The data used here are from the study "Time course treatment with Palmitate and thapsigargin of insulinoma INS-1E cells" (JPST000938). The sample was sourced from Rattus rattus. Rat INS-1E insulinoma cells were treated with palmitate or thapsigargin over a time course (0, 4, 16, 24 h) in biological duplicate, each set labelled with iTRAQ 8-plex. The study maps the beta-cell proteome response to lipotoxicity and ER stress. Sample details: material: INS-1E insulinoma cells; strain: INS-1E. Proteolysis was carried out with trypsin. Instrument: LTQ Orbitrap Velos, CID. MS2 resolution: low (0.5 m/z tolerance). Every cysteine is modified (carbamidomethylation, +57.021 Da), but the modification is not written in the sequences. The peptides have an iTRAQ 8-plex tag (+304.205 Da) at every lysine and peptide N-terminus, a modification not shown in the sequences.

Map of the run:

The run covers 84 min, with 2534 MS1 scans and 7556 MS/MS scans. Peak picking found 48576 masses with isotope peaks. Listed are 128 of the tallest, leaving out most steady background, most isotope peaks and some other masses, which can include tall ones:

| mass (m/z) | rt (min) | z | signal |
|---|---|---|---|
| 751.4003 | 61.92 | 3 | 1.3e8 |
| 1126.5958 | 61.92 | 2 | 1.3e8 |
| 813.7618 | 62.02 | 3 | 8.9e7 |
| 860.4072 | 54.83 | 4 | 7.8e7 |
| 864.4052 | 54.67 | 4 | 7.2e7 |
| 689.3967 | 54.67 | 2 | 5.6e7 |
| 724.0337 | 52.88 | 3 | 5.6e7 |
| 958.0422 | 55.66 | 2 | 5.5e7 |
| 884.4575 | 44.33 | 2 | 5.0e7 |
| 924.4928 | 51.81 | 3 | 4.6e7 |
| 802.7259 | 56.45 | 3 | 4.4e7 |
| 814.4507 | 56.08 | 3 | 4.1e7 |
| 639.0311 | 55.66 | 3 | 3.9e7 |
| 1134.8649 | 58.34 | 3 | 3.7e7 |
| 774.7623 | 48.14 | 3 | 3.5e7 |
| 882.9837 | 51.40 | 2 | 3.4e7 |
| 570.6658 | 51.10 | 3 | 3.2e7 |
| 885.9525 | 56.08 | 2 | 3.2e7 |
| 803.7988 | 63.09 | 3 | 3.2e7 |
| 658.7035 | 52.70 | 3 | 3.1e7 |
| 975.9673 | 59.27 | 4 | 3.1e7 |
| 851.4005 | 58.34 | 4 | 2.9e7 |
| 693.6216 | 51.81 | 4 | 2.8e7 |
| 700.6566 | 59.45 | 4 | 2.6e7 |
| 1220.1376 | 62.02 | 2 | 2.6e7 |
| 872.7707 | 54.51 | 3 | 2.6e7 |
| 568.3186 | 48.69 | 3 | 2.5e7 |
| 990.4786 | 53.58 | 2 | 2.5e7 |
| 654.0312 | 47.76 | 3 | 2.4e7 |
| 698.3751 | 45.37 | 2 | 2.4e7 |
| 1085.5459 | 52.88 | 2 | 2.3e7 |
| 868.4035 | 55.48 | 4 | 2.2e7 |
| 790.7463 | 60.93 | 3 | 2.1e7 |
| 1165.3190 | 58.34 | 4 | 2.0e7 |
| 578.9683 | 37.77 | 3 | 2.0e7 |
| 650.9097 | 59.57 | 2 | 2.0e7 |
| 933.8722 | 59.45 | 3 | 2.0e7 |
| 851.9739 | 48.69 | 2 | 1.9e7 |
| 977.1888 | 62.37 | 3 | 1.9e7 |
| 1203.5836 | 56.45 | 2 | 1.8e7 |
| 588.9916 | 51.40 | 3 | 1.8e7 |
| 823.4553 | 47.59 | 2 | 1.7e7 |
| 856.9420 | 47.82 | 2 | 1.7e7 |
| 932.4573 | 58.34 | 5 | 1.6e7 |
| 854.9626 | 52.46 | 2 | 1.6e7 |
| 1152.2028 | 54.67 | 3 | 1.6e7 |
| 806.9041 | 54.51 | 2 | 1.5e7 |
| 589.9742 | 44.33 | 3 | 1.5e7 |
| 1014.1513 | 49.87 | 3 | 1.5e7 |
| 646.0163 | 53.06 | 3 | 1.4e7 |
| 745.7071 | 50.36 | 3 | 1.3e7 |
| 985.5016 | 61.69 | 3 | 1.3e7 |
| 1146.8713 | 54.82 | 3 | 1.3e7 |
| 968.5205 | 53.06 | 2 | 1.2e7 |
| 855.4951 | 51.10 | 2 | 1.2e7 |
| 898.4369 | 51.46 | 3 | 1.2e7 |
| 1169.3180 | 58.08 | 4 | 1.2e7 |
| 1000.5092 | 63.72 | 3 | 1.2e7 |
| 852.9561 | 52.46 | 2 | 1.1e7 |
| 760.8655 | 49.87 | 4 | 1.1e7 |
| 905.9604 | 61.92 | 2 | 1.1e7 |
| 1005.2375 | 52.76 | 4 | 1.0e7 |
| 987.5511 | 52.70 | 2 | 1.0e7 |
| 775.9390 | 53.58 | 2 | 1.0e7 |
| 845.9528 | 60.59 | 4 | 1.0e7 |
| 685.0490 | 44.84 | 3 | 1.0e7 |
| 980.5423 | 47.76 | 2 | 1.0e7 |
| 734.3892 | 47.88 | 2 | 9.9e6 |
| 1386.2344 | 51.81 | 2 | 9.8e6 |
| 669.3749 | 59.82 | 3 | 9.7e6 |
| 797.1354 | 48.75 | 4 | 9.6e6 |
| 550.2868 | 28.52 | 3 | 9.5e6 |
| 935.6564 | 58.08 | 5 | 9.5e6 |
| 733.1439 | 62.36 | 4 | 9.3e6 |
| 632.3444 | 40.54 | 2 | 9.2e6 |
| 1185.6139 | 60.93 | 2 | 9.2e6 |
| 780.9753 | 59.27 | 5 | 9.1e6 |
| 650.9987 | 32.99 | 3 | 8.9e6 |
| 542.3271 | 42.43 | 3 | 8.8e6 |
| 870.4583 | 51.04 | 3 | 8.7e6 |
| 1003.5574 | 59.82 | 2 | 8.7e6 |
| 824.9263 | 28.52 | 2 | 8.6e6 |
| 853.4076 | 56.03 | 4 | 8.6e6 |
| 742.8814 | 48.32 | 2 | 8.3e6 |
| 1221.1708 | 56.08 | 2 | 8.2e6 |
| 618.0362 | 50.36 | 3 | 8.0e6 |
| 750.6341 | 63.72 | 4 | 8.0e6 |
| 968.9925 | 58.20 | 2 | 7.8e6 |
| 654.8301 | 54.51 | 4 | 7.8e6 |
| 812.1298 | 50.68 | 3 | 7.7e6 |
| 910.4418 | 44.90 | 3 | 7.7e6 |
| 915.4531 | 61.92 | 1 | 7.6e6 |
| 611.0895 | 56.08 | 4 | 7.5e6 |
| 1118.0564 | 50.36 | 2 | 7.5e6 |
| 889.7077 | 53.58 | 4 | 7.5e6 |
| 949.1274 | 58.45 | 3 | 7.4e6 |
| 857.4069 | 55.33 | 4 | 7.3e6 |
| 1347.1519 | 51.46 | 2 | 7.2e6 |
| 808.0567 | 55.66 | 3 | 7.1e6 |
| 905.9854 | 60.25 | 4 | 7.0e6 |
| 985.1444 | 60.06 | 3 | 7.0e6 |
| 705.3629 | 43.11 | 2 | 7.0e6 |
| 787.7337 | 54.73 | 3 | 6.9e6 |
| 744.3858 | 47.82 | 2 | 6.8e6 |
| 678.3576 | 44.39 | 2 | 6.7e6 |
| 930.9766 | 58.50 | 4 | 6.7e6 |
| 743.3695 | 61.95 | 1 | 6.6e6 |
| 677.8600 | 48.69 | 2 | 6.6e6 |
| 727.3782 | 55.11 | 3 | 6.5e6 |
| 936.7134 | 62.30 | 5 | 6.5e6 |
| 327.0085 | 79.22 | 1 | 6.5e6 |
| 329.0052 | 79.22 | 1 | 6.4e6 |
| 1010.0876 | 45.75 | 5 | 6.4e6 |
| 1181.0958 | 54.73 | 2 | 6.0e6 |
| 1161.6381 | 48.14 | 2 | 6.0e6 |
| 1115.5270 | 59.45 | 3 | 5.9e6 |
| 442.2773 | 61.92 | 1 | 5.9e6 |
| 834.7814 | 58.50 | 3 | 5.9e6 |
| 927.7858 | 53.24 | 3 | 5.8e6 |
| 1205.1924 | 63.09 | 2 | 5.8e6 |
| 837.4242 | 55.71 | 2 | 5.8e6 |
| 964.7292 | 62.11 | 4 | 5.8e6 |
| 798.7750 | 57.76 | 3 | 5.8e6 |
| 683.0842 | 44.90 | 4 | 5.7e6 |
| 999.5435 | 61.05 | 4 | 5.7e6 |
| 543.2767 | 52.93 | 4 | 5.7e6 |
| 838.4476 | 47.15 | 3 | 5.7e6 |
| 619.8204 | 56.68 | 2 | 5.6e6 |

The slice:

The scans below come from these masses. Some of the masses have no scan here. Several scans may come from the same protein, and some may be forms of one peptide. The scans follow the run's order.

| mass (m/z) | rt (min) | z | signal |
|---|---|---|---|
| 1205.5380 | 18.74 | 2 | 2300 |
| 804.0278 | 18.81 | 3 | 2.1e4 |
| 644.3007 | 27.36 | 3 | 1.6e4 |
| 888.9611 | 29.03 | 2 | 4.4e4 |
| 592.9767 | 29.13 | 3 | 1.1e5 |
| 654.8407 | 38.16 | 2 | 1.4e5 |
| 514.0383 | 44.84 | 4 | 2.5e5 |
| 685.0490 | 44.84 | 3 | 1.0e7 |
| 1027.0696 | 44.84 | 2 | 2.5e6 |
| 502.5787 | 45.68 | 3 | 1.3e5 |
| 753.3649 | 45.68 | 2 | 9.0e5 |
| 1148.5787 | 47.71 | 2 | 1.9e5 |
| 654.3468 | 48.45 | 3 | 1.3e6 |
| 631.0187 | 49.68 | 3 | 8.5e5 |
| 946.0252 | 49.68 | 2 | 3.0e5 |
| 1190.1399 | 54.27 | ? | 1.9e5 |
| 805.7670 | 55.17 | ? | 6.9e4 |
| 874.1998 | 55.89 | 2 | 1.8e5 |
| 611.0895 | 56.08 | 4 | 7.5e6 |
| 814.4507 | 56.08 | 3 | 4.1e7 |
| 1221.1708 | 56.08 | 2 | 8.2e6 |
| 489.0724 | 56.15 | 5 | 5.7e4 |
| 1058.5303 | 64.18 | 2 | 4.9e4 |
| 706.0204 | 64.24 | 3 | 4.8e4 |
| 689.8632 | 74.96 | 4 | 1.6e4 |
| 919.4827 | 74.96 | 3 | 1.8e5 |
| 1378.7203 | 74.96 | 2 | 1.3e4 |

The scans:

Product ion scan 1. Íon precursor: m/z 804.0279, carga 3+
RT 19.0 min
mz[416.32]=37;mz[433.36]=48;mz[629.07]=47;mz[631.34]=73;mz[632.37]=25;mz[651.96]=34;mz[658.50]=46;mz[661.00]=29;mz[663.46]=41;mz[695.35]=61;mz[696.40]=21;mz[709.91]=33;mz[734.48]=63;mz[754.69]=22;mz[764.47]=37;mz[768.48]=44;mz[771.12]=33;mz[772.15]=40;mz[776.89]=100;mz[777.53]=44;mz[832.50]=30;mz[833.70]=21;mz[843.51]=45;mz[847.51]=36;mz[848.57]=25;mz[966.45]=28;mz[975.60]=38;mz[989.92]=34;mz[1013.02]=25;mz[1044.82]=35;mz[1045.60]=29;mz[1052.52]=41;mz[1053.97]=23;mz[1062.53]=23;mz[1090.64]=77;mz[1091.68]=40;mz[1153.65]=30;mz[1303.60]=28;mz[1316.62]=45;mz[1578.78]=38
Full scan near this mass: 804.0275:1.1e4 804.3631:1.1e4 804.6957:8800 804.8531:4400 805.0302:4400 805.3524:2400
Identified fragments: 1090.64 b7, 734.48 b4, 695.35 y6, 433.36 b1, 663.46 b3, 1091.68 b7 isotope, 975.60 b6, 1578.78 b11, 847.51 b5, 832.50 y7, 661.00 y11 2+, 1303.60 y11-NH3, 848.57 b5 isotope, 1062.53 y9, 696.40 y6 isotope
Candidate: QTEALQDEEDDHSQM(ox)GTR (very strong)
Source protein: Pyridoxal-dependent decarboxylase domain-containing protein 1 (Pdxdc1, G3V6B0, Rattus norvegicus)

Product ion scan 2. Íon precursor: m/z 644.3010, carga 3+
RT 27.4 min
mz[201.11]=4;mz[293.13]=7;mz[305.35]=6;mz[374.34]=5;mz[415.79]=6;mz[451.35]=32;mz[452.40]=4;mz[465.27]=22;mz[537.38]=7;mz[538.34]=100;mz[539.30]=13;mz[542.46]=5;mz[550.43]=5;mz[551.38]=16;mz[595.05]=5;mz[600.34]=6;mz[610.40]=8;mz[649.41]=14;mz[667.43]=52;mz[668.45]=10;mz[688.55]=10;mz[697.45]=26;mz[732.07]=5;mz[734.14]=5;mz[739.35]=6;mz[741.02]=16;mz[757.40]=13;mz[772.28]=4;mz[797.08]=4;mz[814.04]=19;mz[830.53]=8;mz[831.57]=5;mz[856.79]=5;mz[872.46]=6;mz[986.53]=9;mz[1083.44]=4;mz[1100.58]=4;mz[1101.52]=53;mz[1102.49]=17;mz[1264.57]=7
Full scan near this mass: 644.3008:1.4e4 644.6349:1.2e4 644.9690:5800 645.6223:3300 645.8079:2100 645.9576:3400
Identified fragments: 538.34 y2, 1101.52 b6, 667.43 y3, 451.35 y1, 697.45 b8 2+, 465.27 b1, 1102.49 b6 isotope, 551.38 b6 2+, 741.02 b9 2+, 649.41 y3-H2O, 757.40 b3, 539.30 y2 isotope, 668.45 y3 isotope, 688.55 b8-H2O 2+, 986.53 b5, 610.40 b2-H2O, 830.53 y4, 1264.57 b7, 415.79 y4 2+, 600.34 a2, 739.35 b3-H2O, 872.46 b4, 734.14 y9 2+, 542.46 b6-H2O 2+, 831.57 y4 isotope, 732.07 b9-H2O 2+, 452.40 y1 isotope, 1083.44 b6-H2O
Candidate: CYEDNDYESK (very strong)
Source protein: Histone-lysine N-methyltransferase 2B (Kmt2b, A0A0G2K1E3, Rattus norvegicus)

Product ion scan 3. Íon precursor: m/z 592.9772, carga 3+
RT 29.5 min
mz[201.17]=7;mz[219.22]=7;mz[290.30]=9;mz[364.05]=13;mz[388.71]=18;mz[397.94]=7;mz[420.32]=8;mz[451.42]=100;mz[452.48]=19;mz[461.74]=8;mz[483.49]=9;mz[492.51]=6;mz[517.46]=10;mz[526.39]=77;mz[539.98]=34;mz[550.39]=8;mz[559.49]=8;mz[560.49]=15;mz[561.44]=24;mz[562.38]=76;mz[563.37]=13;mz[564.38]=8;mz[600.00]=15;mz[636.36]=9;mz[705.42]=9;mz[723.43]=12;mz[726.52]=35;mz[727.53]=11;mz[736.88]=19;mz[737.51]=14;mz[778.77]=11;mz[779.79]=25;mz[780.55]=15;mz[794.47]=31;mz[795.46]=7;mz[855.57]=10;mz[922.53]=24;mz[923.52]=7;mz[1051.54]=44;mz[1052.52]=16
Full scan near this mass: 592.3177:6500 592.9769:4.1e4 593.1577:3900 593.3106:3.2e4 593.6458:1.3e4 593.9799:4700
Identified fragments: 451.42 y1, 526.39 b7 2+, 562.38 y2-NH3 or y7-H2O 2+, 1051.54 b7, 726.52 y3, 794.47 b5, 922.53 b6, 561.44 y2-H2O, 452.48 y1 isotope, 388.71 b5-H2O 2+, 1052.52 b7 isotope, 600.00 b8 2+, 364.05 y3 2+, 723.43 b4, 727.53 y3 isotope, 855.57 y4, 517.46 b7-H2O 2+, 705.42 b4-H2O, 483.49 y5-H2O 2+, 290.30 y2 2+, 636.36 b3, 420.32 b1, 461.74 b6 2+, 795.46 b5 isotope, 923.52 b6 isotope, 397.94 b5 2+, 492.51 y5 2+
Candidate: DTDSAQEFQK (very strong)
Source protein: Pyridine nucleotide-disulfide oxidoreductase domain-containing protein 1 (Pyroxd1, Q68FS6, Rattus norvegicus)

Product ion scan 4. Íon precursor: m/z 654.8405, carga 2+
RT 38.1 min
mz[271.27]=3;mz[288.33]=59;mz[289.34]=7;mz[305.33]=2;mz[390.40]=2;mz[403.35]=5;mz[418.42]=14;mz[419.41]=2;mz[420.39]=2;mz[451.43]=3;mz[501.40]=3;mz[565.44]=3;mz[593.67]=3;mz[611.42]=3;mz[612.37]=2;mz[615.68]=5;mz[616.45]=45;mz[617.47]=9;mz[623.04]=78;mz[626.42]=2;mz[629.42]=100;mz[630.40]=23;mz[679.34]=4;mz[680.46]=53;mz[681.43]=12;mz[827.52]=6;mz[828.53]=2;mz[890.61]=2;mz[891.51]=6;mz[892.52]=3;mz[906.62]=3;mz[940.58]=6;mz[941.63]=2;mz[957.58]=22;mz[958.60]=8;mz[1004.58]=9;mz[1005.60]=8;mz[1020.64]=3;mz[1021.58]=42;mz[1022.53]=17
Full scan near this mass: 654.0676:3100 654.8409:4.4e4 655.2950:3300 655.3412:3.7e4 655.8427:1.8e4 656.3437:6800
Identified fragments: 629.42 y5, 288.33 y2, 680.46 b3, 1021.58 b6, 630.40 y5 isotope, 1022.53 b6 isotope, 418.42 b1, 681.43 b3 isotope, 1004.58 b6-NH3, 891.51 y7, 403.35 y3, 565.44 b2, 892.52 y7 isotope, 611.42 y5-H2O, 271.27 y2-NH3, 906.62 b5, 390.40 a1, 419.41 b1 isotope
Candidate: IM(ox)DPEDLR (moderate)
Source protein: Bromodomain adjacent to zinc finger domain protein 2B (Baz2b, A0A0G2K175, Rattus norvegicus), if the peptide is right

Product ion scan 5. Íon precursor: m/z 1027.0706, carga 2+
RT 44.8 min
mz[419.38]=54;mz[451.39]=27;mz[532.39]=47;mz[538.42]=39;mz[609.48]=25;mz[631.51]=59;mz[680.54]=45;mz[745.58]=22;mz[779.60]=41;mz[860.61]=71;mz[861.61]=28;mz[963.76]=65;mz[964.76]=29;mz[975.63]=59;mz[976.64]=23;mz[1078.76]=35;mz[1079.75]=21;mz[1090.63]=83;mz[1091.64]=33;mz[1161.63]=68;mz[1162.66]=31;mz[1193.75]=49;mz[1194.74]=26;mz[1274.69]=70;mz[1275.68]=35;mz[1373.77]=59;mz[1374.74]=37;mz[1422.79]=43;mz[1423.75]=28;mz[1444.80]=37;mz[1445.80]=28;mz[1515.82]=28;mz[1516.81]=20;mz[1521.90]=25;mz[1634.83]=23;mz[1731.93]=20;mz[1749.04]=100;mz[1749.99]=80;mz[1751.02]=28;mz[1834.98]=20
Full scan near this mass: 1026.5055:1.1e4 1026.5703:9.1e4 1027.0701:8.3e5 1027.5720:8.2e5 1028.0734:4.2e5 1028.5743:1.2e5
Identified fragments: 1090.63 b7, 860.61 b5, 1274.69 b9, 1161.63 b8, 963.76 y7, 1373.77 b10, 975.63 b6, 631.51 b3, 419.38 b1, 1193.75 y9, 532.39 b2, 680.54 y4, 1422.79 y11, 779.60 y5, 538.42 y2, 1444.80 b11, 1374.74 b10 isotope, 1078.76 y8, 1275.68 b9 isotope, 1091.64 b7 isotope, 1162.66 b8 isotope, 964.76 y7 isotope, 861.61 b5 isotope, 1445.80 b11 isotope, 1515.82 b12, 1423.75 y11 isotope, 451.39 y1, 1194.74 y9 isotope, 609.48 y3, 1521.90 y12, 976.64 b6 isotope, 1634.83 y13, 745.58 b4, 1079.75 y8 isotope, 1516.81 b12 isotope
Candidate: NLVNDDDAIVAASK (very strong)
Source protein: Ubiquitin-protein ligase E3A (Ube3a, A0ABK0L068, Rattus norvegicus)

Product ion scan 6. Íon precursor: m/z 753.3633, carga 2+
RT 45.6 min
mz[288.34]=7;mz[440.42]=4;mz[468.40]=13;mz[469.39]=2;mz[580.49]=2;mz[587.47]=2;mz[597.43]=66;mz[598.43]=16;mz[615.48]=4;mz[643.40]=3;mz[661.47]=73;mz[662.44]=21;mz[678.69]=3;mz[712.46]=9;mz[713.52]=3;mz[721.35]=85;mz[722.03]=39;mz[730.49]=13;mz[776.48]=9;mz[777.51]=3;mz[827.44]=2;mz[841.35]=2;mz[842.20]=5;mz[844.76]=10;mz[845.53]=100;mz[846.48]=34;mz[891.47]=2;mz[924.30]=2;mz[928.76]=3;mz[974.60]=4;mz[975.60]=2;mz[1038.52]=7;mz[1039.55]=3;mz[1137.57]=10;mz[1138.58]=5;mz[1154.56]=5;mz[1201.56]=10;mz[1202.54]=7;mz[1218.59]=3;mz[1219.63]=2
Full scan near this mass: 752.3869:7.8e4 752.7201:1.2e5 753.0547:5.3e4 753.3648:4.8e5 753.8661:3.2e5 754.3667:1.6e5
Identified fragments: 845.53 b4, 661.47 y5, 597.43 b2-H2O, 846.48 b4 isotope, 662.44 y5 isotope, 598.43 b2-H2O isotope, 468.40 b1, 730.49 b3, 712.46 b3-H2O, 776.48 y6, 288.34 y2, 1038.52 y8, 615.48 b2, 440.42 a1, 643.40 y5-H2O, 777.51 y6 isotope, 1039.55 y8 isotope, 713.52 b3-H2O isotope, 1218.59 b7, 891.47 y7, 469.39 b1 isotope, 827.44 b4-H2O, 1219.63 b7 isotope, 587.47 a2
Candidate: YFDDPM(ox)ELR (very strong)
Source protein: ADP-ribosylation factor GTPase-activating protein 3 (Arfgap3, Q4KLN7, Rattus norvegicus)

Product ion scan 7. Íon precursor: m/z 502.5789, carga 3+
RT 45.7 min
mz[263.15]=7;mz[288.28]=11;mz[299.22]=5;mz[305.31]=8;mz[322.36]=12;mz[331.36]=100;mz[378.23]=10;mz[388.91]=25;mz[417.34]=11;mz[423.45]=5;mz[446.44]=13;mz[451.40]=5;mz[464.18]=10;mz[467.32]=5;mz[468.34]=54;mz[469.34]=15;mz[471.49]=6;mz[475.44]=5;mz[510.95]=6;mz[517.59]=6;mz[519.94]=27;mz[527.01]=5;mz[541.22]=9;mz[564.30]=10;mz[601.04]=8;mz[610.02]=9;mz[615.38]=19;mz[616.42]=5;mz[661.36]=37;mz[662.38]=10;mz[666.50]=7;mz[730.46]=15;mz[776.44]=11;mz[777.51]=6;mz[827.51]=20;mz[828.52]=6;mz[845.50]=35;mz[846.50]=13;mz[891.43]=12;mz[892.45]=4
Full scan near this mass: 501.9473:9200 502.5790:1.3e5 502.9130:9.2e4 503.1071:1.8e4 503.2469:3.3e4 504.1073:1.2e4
The same neutral mass as scan 6, in a different charge state and at about the same time. Shared peaks include scan 6's b1, b2, b3, b4, y2, y5, y6 and y7.
Identified fragments: 331.36 y5 2+, 468.34 b1, 661.36 y5, 845.50 b4, 519.94 y8 2+, 388.91 y6 2+, 615.38 b2, 730.46 b3, 469.34 b1 isotope, 846.50 b4 isotope, 446.44 y7 2+, 891.43 y7, 322.36 y5-H2O 2+, 417.34 y3, 776.44 y6, 288.28 y2, 564.30 y4, 662.38 y5 isotope, 610.02 b7 2+, 601.04 b7-H2O 2+, 666.50 b8 2+, 510.95 y8-H2O 2+, 777.51 y6 isotope, 423.45 b4 2+, 616.42 b2 isotope, 892.45 y7 isotope
Candidate: YFDDPM(ox)ELR (very strong)
Source protein: ADP-ribosylation factor GTPase-activating protein 3 (Arfgap3, Q4KLN7, Rattus norvegicus)

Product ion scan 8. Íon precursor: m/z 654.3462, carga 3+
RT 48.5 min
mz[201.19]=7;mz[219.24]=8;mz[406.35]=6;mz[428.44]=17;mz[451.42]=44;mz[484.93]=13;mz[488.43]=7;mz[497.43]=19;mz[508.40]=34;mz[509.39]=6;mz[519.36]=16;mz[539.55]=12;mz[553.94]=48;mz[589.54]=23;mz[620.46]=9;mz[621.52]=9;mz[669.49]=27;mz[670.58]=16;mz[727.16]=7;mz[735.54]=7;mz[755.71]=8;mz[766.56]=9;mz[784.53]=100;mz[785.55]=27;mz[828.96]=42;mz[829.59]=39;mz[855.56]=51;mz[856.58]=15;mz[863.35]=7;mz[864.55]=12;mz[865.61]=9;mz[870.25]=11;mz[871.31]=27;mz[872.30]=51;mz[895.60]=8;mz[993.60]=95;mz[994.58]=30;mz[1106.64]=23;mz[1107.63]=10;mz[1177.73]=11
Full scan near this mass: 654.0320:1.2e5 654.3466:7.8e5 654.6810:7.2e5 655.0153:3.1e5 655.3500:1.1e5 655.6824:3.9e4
Identified fragments: 784.53 y3, 993.60 b6, 855.56 y4, 553.94 b7 2+, 451.42 y1, 994.58 b6 isotope, 785.55 y3 isotope, 669.49 y2, 589.54 b8 2+, 1106.64 b7, 497.43 b6 2+, 428.44 y4 2+, 519.36 b2, 856.58 y4 isotope, 484.93 y5 2+, 864.55 b5, 1177.73 b8, 1107.63 b7 isotope, 620.46 b3, 766.56 y3-H2O, 735.54 b4, 488.43 b6-H2O 2+, 406.35 b1
Candidate: TLTDEELADW(diox)K (strong)
Source protein: Signal transducer and activator of transcription 3 (Stat3, P52631, Rattus norvegicus)

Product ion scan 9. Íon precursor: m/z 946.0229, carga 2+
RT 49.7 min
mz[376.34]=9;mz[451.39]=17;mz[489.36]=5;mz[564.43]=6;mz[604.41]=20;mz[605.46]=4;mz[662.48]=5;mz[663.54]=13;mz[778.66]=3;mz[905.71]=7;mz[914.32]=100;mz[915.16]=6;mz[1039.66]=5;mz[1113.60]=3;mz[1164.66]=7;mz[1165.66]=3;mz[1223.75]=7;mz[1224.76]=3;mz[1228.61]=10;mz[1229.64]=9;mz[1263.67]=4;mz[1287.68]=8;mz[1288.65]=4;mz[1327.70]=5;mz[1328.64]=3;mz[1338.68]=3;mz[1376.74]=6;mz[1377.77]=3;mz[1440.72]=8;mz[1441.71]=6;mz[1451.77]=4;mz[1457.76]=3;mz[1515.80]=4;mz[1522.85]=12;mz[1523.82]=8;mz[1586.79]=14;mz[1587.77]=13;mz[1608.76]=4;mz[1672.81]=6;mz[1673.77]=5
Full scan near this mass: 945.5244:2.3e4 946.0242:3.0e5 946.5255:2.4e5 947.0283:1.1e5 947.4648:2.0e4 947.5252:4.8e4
Identified fragments: 604.41 b3, 451.39 y1, 663.54 y3, 1228.61 b8, 1229.64 b8 isotope, 376.34 b1, 1440.72 b10, 1287.68 y8, 1441.71 b10 isotope, 564.43 y2, 489.36 b2, 1039.66 y6, 1327.70 b9, 1288.65 y8 isotope, 605.46 b3 isotope, 1515.80 y10, 778.66 y4, 1328.64 b9 isotope, 1113.60 b7
Candidate: ALDTM(ox)NFDVIK (very strong)
Source protein: Polyadenylate-binding protein 1 (Pabpc1, Q9EPH8, Rattus norvegicus)

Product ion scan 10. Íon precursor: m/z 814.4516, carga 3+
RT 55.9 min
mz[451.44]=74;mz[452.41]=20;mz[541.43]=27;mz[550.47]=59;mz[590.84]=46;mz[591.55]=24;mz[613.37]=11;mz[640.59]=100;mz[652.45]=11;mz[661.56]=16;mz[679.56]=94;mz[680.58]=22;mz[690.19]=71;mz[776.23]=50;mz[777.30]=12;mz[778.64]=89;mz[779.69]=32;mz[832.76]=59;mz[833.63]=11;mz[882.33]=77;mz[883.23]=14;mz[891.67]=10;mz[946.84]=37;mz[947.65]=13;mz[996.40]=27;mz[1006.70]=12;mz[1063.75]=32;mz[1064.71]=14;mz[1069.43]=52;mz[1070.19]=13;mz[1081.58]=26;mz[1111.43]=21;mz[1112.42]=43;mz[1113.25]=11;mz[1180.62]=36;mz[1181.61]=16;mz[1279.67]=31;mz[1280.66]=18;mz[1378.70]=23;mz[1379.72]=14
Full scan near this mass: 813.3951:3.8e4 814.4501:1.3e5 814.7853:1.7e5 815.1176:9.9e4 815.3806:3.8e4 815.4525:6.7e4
Identified fragments: 640.59 b9 2+, 679.56 y3, 778.64 y4, 882.33 b14 2+, 451.44 y1, 690.19 b10 2+, 832.76 b13 2+, 550.47 y2, 776.23 b12 2+, 590.84 b8 2+, 946.84 b15 2+, 1180.62 b8, 779.69 y4 isotope, 1063.75 y7, 1279.67 b9, 541.43 b7 2+, 996.40 b16 2+, 1081.58 b7, 1378.70 b10, 680.58 y3 isotope, 1280.66 b9 isotope, 661.56 y3-H2O, 1181.61 b8 isotope, 1379.72 b10 isotope, 1064.71 y7 isotope, 1006.70 y6, 652.45 b3, 891.67 y5
Candidate: M(ox)SINAEDVVVGDLVEVK (very strong)
Source protein: Sodium/potassium-transporting ATPase subunit alpha-1 (Atp1a1, P06685, Rattus norvegicus)

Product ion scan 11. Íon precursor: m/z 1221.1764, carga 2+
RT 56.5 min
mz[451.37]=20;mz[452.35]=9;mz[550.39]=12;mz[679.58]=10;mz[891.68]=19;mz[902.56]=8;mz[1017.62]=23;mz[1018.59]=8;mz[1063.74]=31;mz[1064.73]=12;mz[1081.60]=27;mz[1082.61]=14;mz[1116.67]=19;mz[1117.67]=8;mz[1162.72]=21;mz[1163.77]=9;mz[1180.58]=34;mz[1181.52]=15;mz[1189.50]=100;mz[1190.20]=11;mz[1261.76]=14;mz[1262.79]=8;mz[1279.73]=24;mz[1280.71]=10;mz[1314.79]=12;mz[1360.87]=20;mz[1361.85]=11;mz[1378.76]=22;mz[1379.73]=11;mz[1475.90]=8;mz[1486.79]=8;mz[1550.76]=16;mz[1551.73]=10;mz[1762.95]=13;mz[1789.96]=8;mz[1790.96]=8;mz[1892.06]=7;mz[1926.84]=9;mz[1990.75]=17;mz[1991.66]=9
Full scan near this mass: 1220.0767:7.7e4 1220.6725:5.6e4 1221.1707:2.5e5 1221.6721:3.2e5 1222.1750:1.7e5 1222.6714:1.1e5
The same neutral mass as scan 10, at another charge. Recurring here: that scan's b8, b9, b10, y1, y2, y3, y5 and y7.
Identified fragments: 1180.58 b8, 1063.74 y7, 1081.60 b7, 1279.73 b9, 1378.76 b10, 1162.72 y8, 1360.87 y10, 451.37 y1, 891.68 y5, 1550.76 b12, 1181.52 b8 isotope, 1261.76 y9, 1082.61 b7 isotope, 1762.95 b14, 550.39 y2, 1064.73 y7 isotope, 1361.85 y10 isotope, 1379.73 b10 isotope, 1551.73 b12 isotope, 679.58 y3, 1280.71 b9 isotope, 1163.77 y8 isotope, 1789.96 y14, 1790.96 y14 isotope, 1475.90 y11, 1892.06 b15
Candidate: M(ox)SINAEDVVVGDLVEVK (very strong)
Source protein: Sodium/potassium-transporting ATPase subunit alpha-1 (Atp1a1, P06685, Rattus norvegicus)

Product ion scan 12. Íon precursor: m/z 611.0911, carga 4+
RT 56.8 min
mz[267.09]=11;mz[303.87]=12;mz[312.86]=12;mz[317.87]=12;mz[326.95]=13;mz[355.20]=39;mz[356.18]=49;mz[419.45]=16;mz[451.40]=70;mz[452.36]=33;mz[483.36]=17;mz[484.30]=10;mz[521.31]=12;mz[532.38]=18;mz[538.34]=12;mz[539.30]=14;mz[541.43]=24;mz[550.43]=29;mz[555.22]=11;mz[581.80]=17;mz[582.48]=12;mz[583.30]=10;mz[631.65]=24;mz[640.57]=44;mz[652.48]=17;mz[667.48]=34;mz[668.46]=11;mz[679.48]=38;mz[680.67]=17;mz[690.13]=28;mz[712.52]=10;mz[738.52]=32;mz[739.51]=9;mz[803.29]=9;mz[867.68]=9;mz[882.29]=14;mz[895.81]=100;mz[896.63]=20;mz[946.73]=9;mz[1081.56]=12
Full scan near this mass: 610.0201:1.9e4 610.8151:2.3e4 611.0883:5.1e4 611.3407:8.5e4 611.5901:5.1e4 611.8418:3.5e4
Same neutral mass as scan 10, in a different charge state. Shared peaks include scan 10's b7 2+, b9 2+, b10 2+, b14 2+, b15 2+, y1, y2 and y3.
Identified fragments: 895.81 y14 2+, 451.40 y1, 640.57 b9 2+, 679.48 y3, 738.52 y11 2+, 550.43 y2, 690.13 b10 2+, 541.43 b7 2+, 631.65 y9 2+ or b9-H2O 2+, 532.38 y7 2+ or y2-H2O, 680.67 y3 isotope, 652.48 b3, 581.80 b8-H2O 2+ or y8 2+, 419.45 b5 2+, 539.30 b2, 882.29 b14 2+, 521.31 b2-H2O, 1081.56 b7, 946.73 b15 2+, 803.29 y12 2+
Candidate: M(ox)SINAEDVVVGDLVEVK (very strong)
Source protein: Sodium/potassium-transporting ATPase subunit alpha-1 (Atp1a1, P06685, Rattus norvegicus)

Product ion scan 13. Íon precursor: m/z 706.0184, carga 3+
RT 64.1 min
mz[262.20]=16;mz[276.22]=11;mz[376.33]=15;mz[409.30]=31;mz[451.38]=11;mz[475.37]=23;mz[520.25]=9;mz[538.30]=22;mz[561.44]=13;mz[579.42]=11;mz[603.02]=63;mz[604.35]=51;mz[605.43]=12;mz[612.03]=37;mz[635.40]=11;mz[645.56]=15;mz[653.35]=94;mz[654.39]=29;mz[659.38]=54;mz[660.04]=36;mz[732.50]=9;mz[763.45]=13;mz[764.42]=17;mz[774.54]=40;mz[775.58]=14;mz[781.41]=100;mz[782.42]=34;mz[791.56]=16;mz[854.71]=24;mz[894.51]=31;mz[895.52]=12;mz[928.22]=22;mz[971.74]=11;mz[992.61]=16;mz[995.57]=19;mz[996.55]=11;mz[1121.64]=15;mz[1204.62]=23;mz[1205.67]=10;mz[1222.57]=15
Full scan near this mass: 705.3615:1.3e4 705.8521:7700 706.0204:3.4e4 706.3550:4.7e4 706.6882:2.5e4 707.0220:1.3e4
Identified fragments: 781.41 y6, 653.35 y5, 603.02 b8-H2O 2+, 659.38 b9-H2O 2+, 604.35 b3, 774.54 b5, 612.03 b8 2+, 782.42 y6 isotope, 409.30 y3, 894.51 y7, 654.39 y5 isotope, 854.71 b12 2+, 475.37 b2, 538.30 y4, 928.22 b13 2+, 995.57 y8, 764.42 y6-NH3, 262.20 y2, 992.61 b6, 1121.64 b7, 1222.57 b8, 376.33 b1, 775.58 b5 isotope, 763.45 y6-H2O, 561.44 b7 2+, 895.52 y7 isotope, 605.43 b3 isotope, 971.74 b14 2+, 635.40 y5-H2O, 996.55 y8 isotope, 732.50 b10 2+, 520.25 y4-H2O
Candidate: AVEVAW(diox)ETLQDEFSR (strong)
Source protein: Dynamin-like GTPase OPA1, mitochondrial (Opa1, Q2TA68, Rattus norvegicus)

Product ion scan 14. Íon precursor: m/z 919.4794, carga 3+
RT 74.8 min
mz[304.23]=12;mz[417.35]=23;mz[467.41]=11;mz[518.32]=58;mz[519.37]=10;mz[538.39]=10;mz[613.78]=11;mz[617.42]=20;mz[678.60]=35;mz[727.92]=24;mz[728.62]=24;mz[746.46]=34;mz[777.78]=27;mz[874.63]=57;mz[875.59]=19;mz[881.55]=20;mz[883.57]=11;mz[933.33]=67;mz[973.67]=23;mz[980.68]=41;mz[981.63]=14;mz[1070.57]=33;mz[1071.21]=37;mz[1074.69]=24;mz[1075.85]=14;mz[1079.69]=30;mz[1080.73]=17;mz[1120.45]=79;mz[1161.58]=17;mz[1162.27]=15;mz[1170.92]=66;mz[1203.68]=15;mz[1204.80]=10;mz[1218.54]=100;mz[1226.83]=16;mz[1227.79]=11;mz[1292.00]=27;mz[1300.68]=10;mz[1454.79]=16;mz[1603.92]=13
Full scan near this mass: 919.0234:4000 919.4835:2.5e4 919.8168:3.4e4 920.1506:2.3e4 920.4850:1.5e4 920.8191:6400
Identified fragments: 1218.54 b19-H2O 2+, 1120.45 b17 2+, 933.33 b14-H2O 2+, 1170.92 b18 2+, 518.32 y4, 874.63 y7, 980.68 b6, 678.60 b9 2+, 746.46 y6, 1070.57 b16 2+, 1079.69 b7, 1292.00 b20 2+, 777.78 b11 2+, 727.92 b10 2+, 1074.69 y9, 973.67 y8, 417.35 y3, 617.42 y5, 881.55 b5, 875.59 y7 isotope, 1080.73 b7 isotope, 1161.58 b18-H2O 2+, 1454.79 b10, 1226.83 b8, 1203.68 y10, 1075.85 y9 isotope, 981.63 b6 isotope, 304.23 y2, 1227.79 b8 isotope, 883.57 b13-H2O 2+, 1204.80 y10 isotope, 519.37 y4 isotope
Candidate: GENLYVVM(ox)EVVETVQEVTLER (very strong)
Source protein: Gasdermin A (Gsdma, D3ZA32, Rattus norvegicus)

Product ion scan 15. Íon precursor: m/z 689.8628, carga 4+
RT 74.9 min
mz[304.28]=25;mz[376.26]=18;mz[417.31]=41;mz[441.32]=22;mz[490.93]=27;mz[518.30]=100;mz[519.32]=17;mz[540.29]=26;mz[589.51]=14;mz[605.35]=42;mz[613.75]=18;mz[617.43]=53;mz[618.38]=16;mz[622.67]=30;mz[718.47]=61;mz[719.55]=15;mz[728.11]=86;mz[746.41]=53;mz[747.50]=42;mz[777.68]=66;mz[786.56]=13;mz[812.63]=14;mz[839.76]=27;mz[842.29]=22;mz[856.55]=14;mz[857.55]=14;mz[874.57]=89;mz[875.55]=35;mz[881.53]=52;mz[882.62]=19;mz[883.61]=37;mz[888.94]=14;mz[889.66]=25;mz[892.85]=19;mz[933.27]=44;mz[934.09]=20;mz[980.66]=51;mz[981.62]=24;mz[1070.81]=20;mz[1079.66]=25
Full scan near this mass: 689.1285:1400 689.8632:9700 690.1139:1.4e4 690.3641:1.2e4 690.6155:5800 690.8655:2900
Same neutral mass as scan 14, at another charge and at about the same time. The peaks in common include scan 14's b11 2+, b16 2+, y2, y3, y4, y5, y6 and y7.
Identified fragments: 518.30 y4, 874.57 y7, 728.11 b10 2+, 777.68 b11 2+, 718.47 b4, 617.43 y5, 746.41 y6, 881.53 b5, 980.66 b6, 933.27 b14-H2O 2+, 605.35 b3, 417.31 y3, 883.61 b13-H2O 2+, 875.55 y7 isotope, 490.93 b6 2+, 839.76 y14 2+, 1079.66 b7, 304.28 y2, 981.62 b6 isotope, 842.29 b12 2+, 441.32 b5 2+, 1070.81 b16 2+, 892.85 b13 2+, 882.62 b5 isotope, 519.32 y4 isotope, 618.38 y5 isotope, 719.55 b4 isotope, 856.55 y7-H2O, 888.94 y15 2+
Candidate: GENLYVVM(ox)EVVETVQEVTLER (very strong)
Source protein: Gasdermin A (Gsdma, D3ZA32, Rattus norvegicus)

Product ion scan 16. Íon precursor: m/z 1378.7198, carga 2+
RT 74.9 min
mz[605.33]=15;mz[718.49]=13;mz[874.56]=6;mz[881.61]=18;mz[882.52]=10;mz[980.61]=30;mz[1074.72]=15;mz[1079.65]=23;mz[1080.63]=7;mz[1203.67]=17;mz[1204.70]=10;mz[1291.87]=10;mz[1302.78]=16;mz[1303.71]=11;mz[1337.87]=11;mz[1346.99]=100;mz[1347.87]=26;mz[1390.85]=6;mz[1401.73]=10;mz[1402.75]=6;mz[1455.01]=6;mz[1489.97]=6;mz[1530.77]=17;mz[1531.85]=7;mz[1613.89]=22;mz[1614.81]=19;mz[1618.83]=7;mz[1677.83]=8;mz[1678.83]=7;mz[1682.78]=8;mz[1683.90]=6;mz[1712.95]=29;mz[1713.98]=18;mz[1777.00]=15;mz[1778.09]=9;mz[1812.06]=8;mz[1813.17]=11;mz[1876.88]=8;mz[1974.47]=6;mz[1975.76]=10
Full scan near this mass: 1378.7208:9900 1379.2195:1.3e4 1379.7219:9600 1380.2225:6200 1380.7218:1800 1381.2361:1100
The same neutral mass as scan 15, at another charge and at about the same time. The peaks in common include that scan's b3, b4, b5, b6, b7 and y7.
Identified fragments: 980.61 b6, 1079.65 b7, 881.61 b5, 1203.67 y10, 1530.77 y13, 1302.78 y11, 605.33 b3, 1777.00 y15, 1074.72 y9, 718.49 b4, 1303.71 y11 isotope, 1337.87 b9-H2O, 1401.73 y12, 882.52 b5 isotope, 1204.70 y10 isotope, 1778.09 y15 isotope, 1682.78 b12, 1677.83 y14, 1080.63 b7 isotope, 1531.85 y13 isotope, 1678.83 y14 isotope, 1402.75 y12 isotope, 1455.01 b10, 874.56 y7, 1683.90 b12 isotope
Candidate: GENLYVVM(ox)EVVETVQEVTLER (very strong)
Source protein: Gasdermin A (Gsdma, D3ZA32, Rattus norvegicus)

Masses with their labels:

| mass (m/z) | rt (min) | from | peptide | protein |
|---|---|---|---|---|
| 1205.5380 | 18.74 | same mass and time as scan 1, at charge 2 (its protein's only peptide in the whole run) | QTEALQDEEDDHSQM(ox)GTR | Pdxdc1 (rests on one peptide) |
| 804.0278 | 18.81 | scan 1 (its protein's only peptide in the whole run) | QTEALQDEEDDHSQM(ox)GTR | Pdxdc1 (rests on one peptide) |
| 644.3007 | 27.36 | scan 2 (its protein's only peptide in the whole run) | CYEDNDYESK | Kmt2b (rests on one peptide) |
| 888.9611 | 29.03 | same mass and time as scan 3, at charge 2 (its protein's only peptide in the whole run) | DTDSAQEFQK | Pyroxd1 (rests on one peptide) |
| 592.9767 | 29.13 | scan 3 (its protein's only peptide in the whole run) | DTDSAQEFQK | Pyroxd1 (rests on one peptide) |
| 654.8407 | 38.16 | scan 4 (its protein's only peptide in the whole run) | IM(ox)DPEDLR (uncertain) | Baz2b, if the peptide is right (rests on one peptide) |
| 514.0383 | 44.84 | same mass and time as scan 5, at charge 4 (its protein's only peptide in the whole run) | NLVNDDDAIVAASK | Ube3a (rests on one peptide) |
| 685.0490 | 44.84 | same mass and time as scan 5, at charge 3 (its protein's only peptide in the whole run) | NLVNDDDAIVAASK | Ube3a (rests on one peptide) |
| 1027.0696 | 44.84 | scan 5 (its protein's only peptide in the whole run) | NLVNDDDAIVAASK | Ube3a (rests on one peptide) |
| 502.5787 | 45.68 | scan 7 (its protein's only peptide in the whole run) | YFDDPM(ox)ELR | Arfgap3 (rests on one peptide) |
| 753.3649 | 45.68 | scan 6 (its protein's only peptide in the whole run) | YFDDPM(ox)ELR | Arfgap3 (rests on one peptide) |
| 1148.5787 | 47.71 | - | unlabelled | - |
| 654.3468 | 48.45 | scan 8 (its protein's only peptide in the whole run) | TLTDEELADW(diox)K | Stat3 (rests on one peptide) |
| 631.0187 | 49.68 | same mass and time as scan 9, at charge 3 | ALDTM(ox)NFDVIK | Pabpc1 |
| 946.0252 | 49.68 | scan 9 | ALDTM(ox)NFDVIK | Pabpc1 |
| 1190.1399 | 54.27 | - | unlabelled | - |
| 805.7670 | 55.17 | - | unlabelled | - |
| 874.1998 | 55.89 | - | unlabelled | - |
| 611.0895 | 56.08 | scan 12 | M(ox)SINAEDVVVGDLVEVK | Atp1a1 |
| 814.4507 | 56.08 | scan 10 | M(ox)SINAEDVVVGDLVEVK | Atp1a1 |
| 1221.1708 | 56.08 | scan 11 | M(ox)SINAEDVVVGDLVEVK | Atp1a1 |
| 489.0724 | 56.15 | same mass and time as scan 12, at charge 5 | M(ox)SINAEDVVVGDLVEVK | Atp1a1 |
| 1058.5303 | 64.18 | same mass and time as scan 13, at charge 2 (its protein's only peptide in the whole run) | AVEVAW(diox)ETLQDEFSR | Opa1 (rests on one peptide) |
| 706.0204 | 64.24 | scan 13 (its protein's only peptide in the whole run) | AVEVAW(diox)ETLQDEFSR | Opa1 (rests on one peptide) |
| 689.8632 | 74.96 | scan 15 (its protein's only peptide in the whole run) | GENLYVVM(ox)EVVETVQEVTLER | Gsdma (rests on one peptide) |
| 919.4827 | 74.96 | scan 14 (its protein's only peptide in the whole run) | GENLYVVM(ox)EVVETVQEVTLER | Gsdma (rests on one peptide) |
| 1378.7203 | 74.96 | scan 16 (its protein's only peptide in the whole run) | GENLYVVM(ox)EVVETVQEVTLER | Gsdma (rests on one peptide) |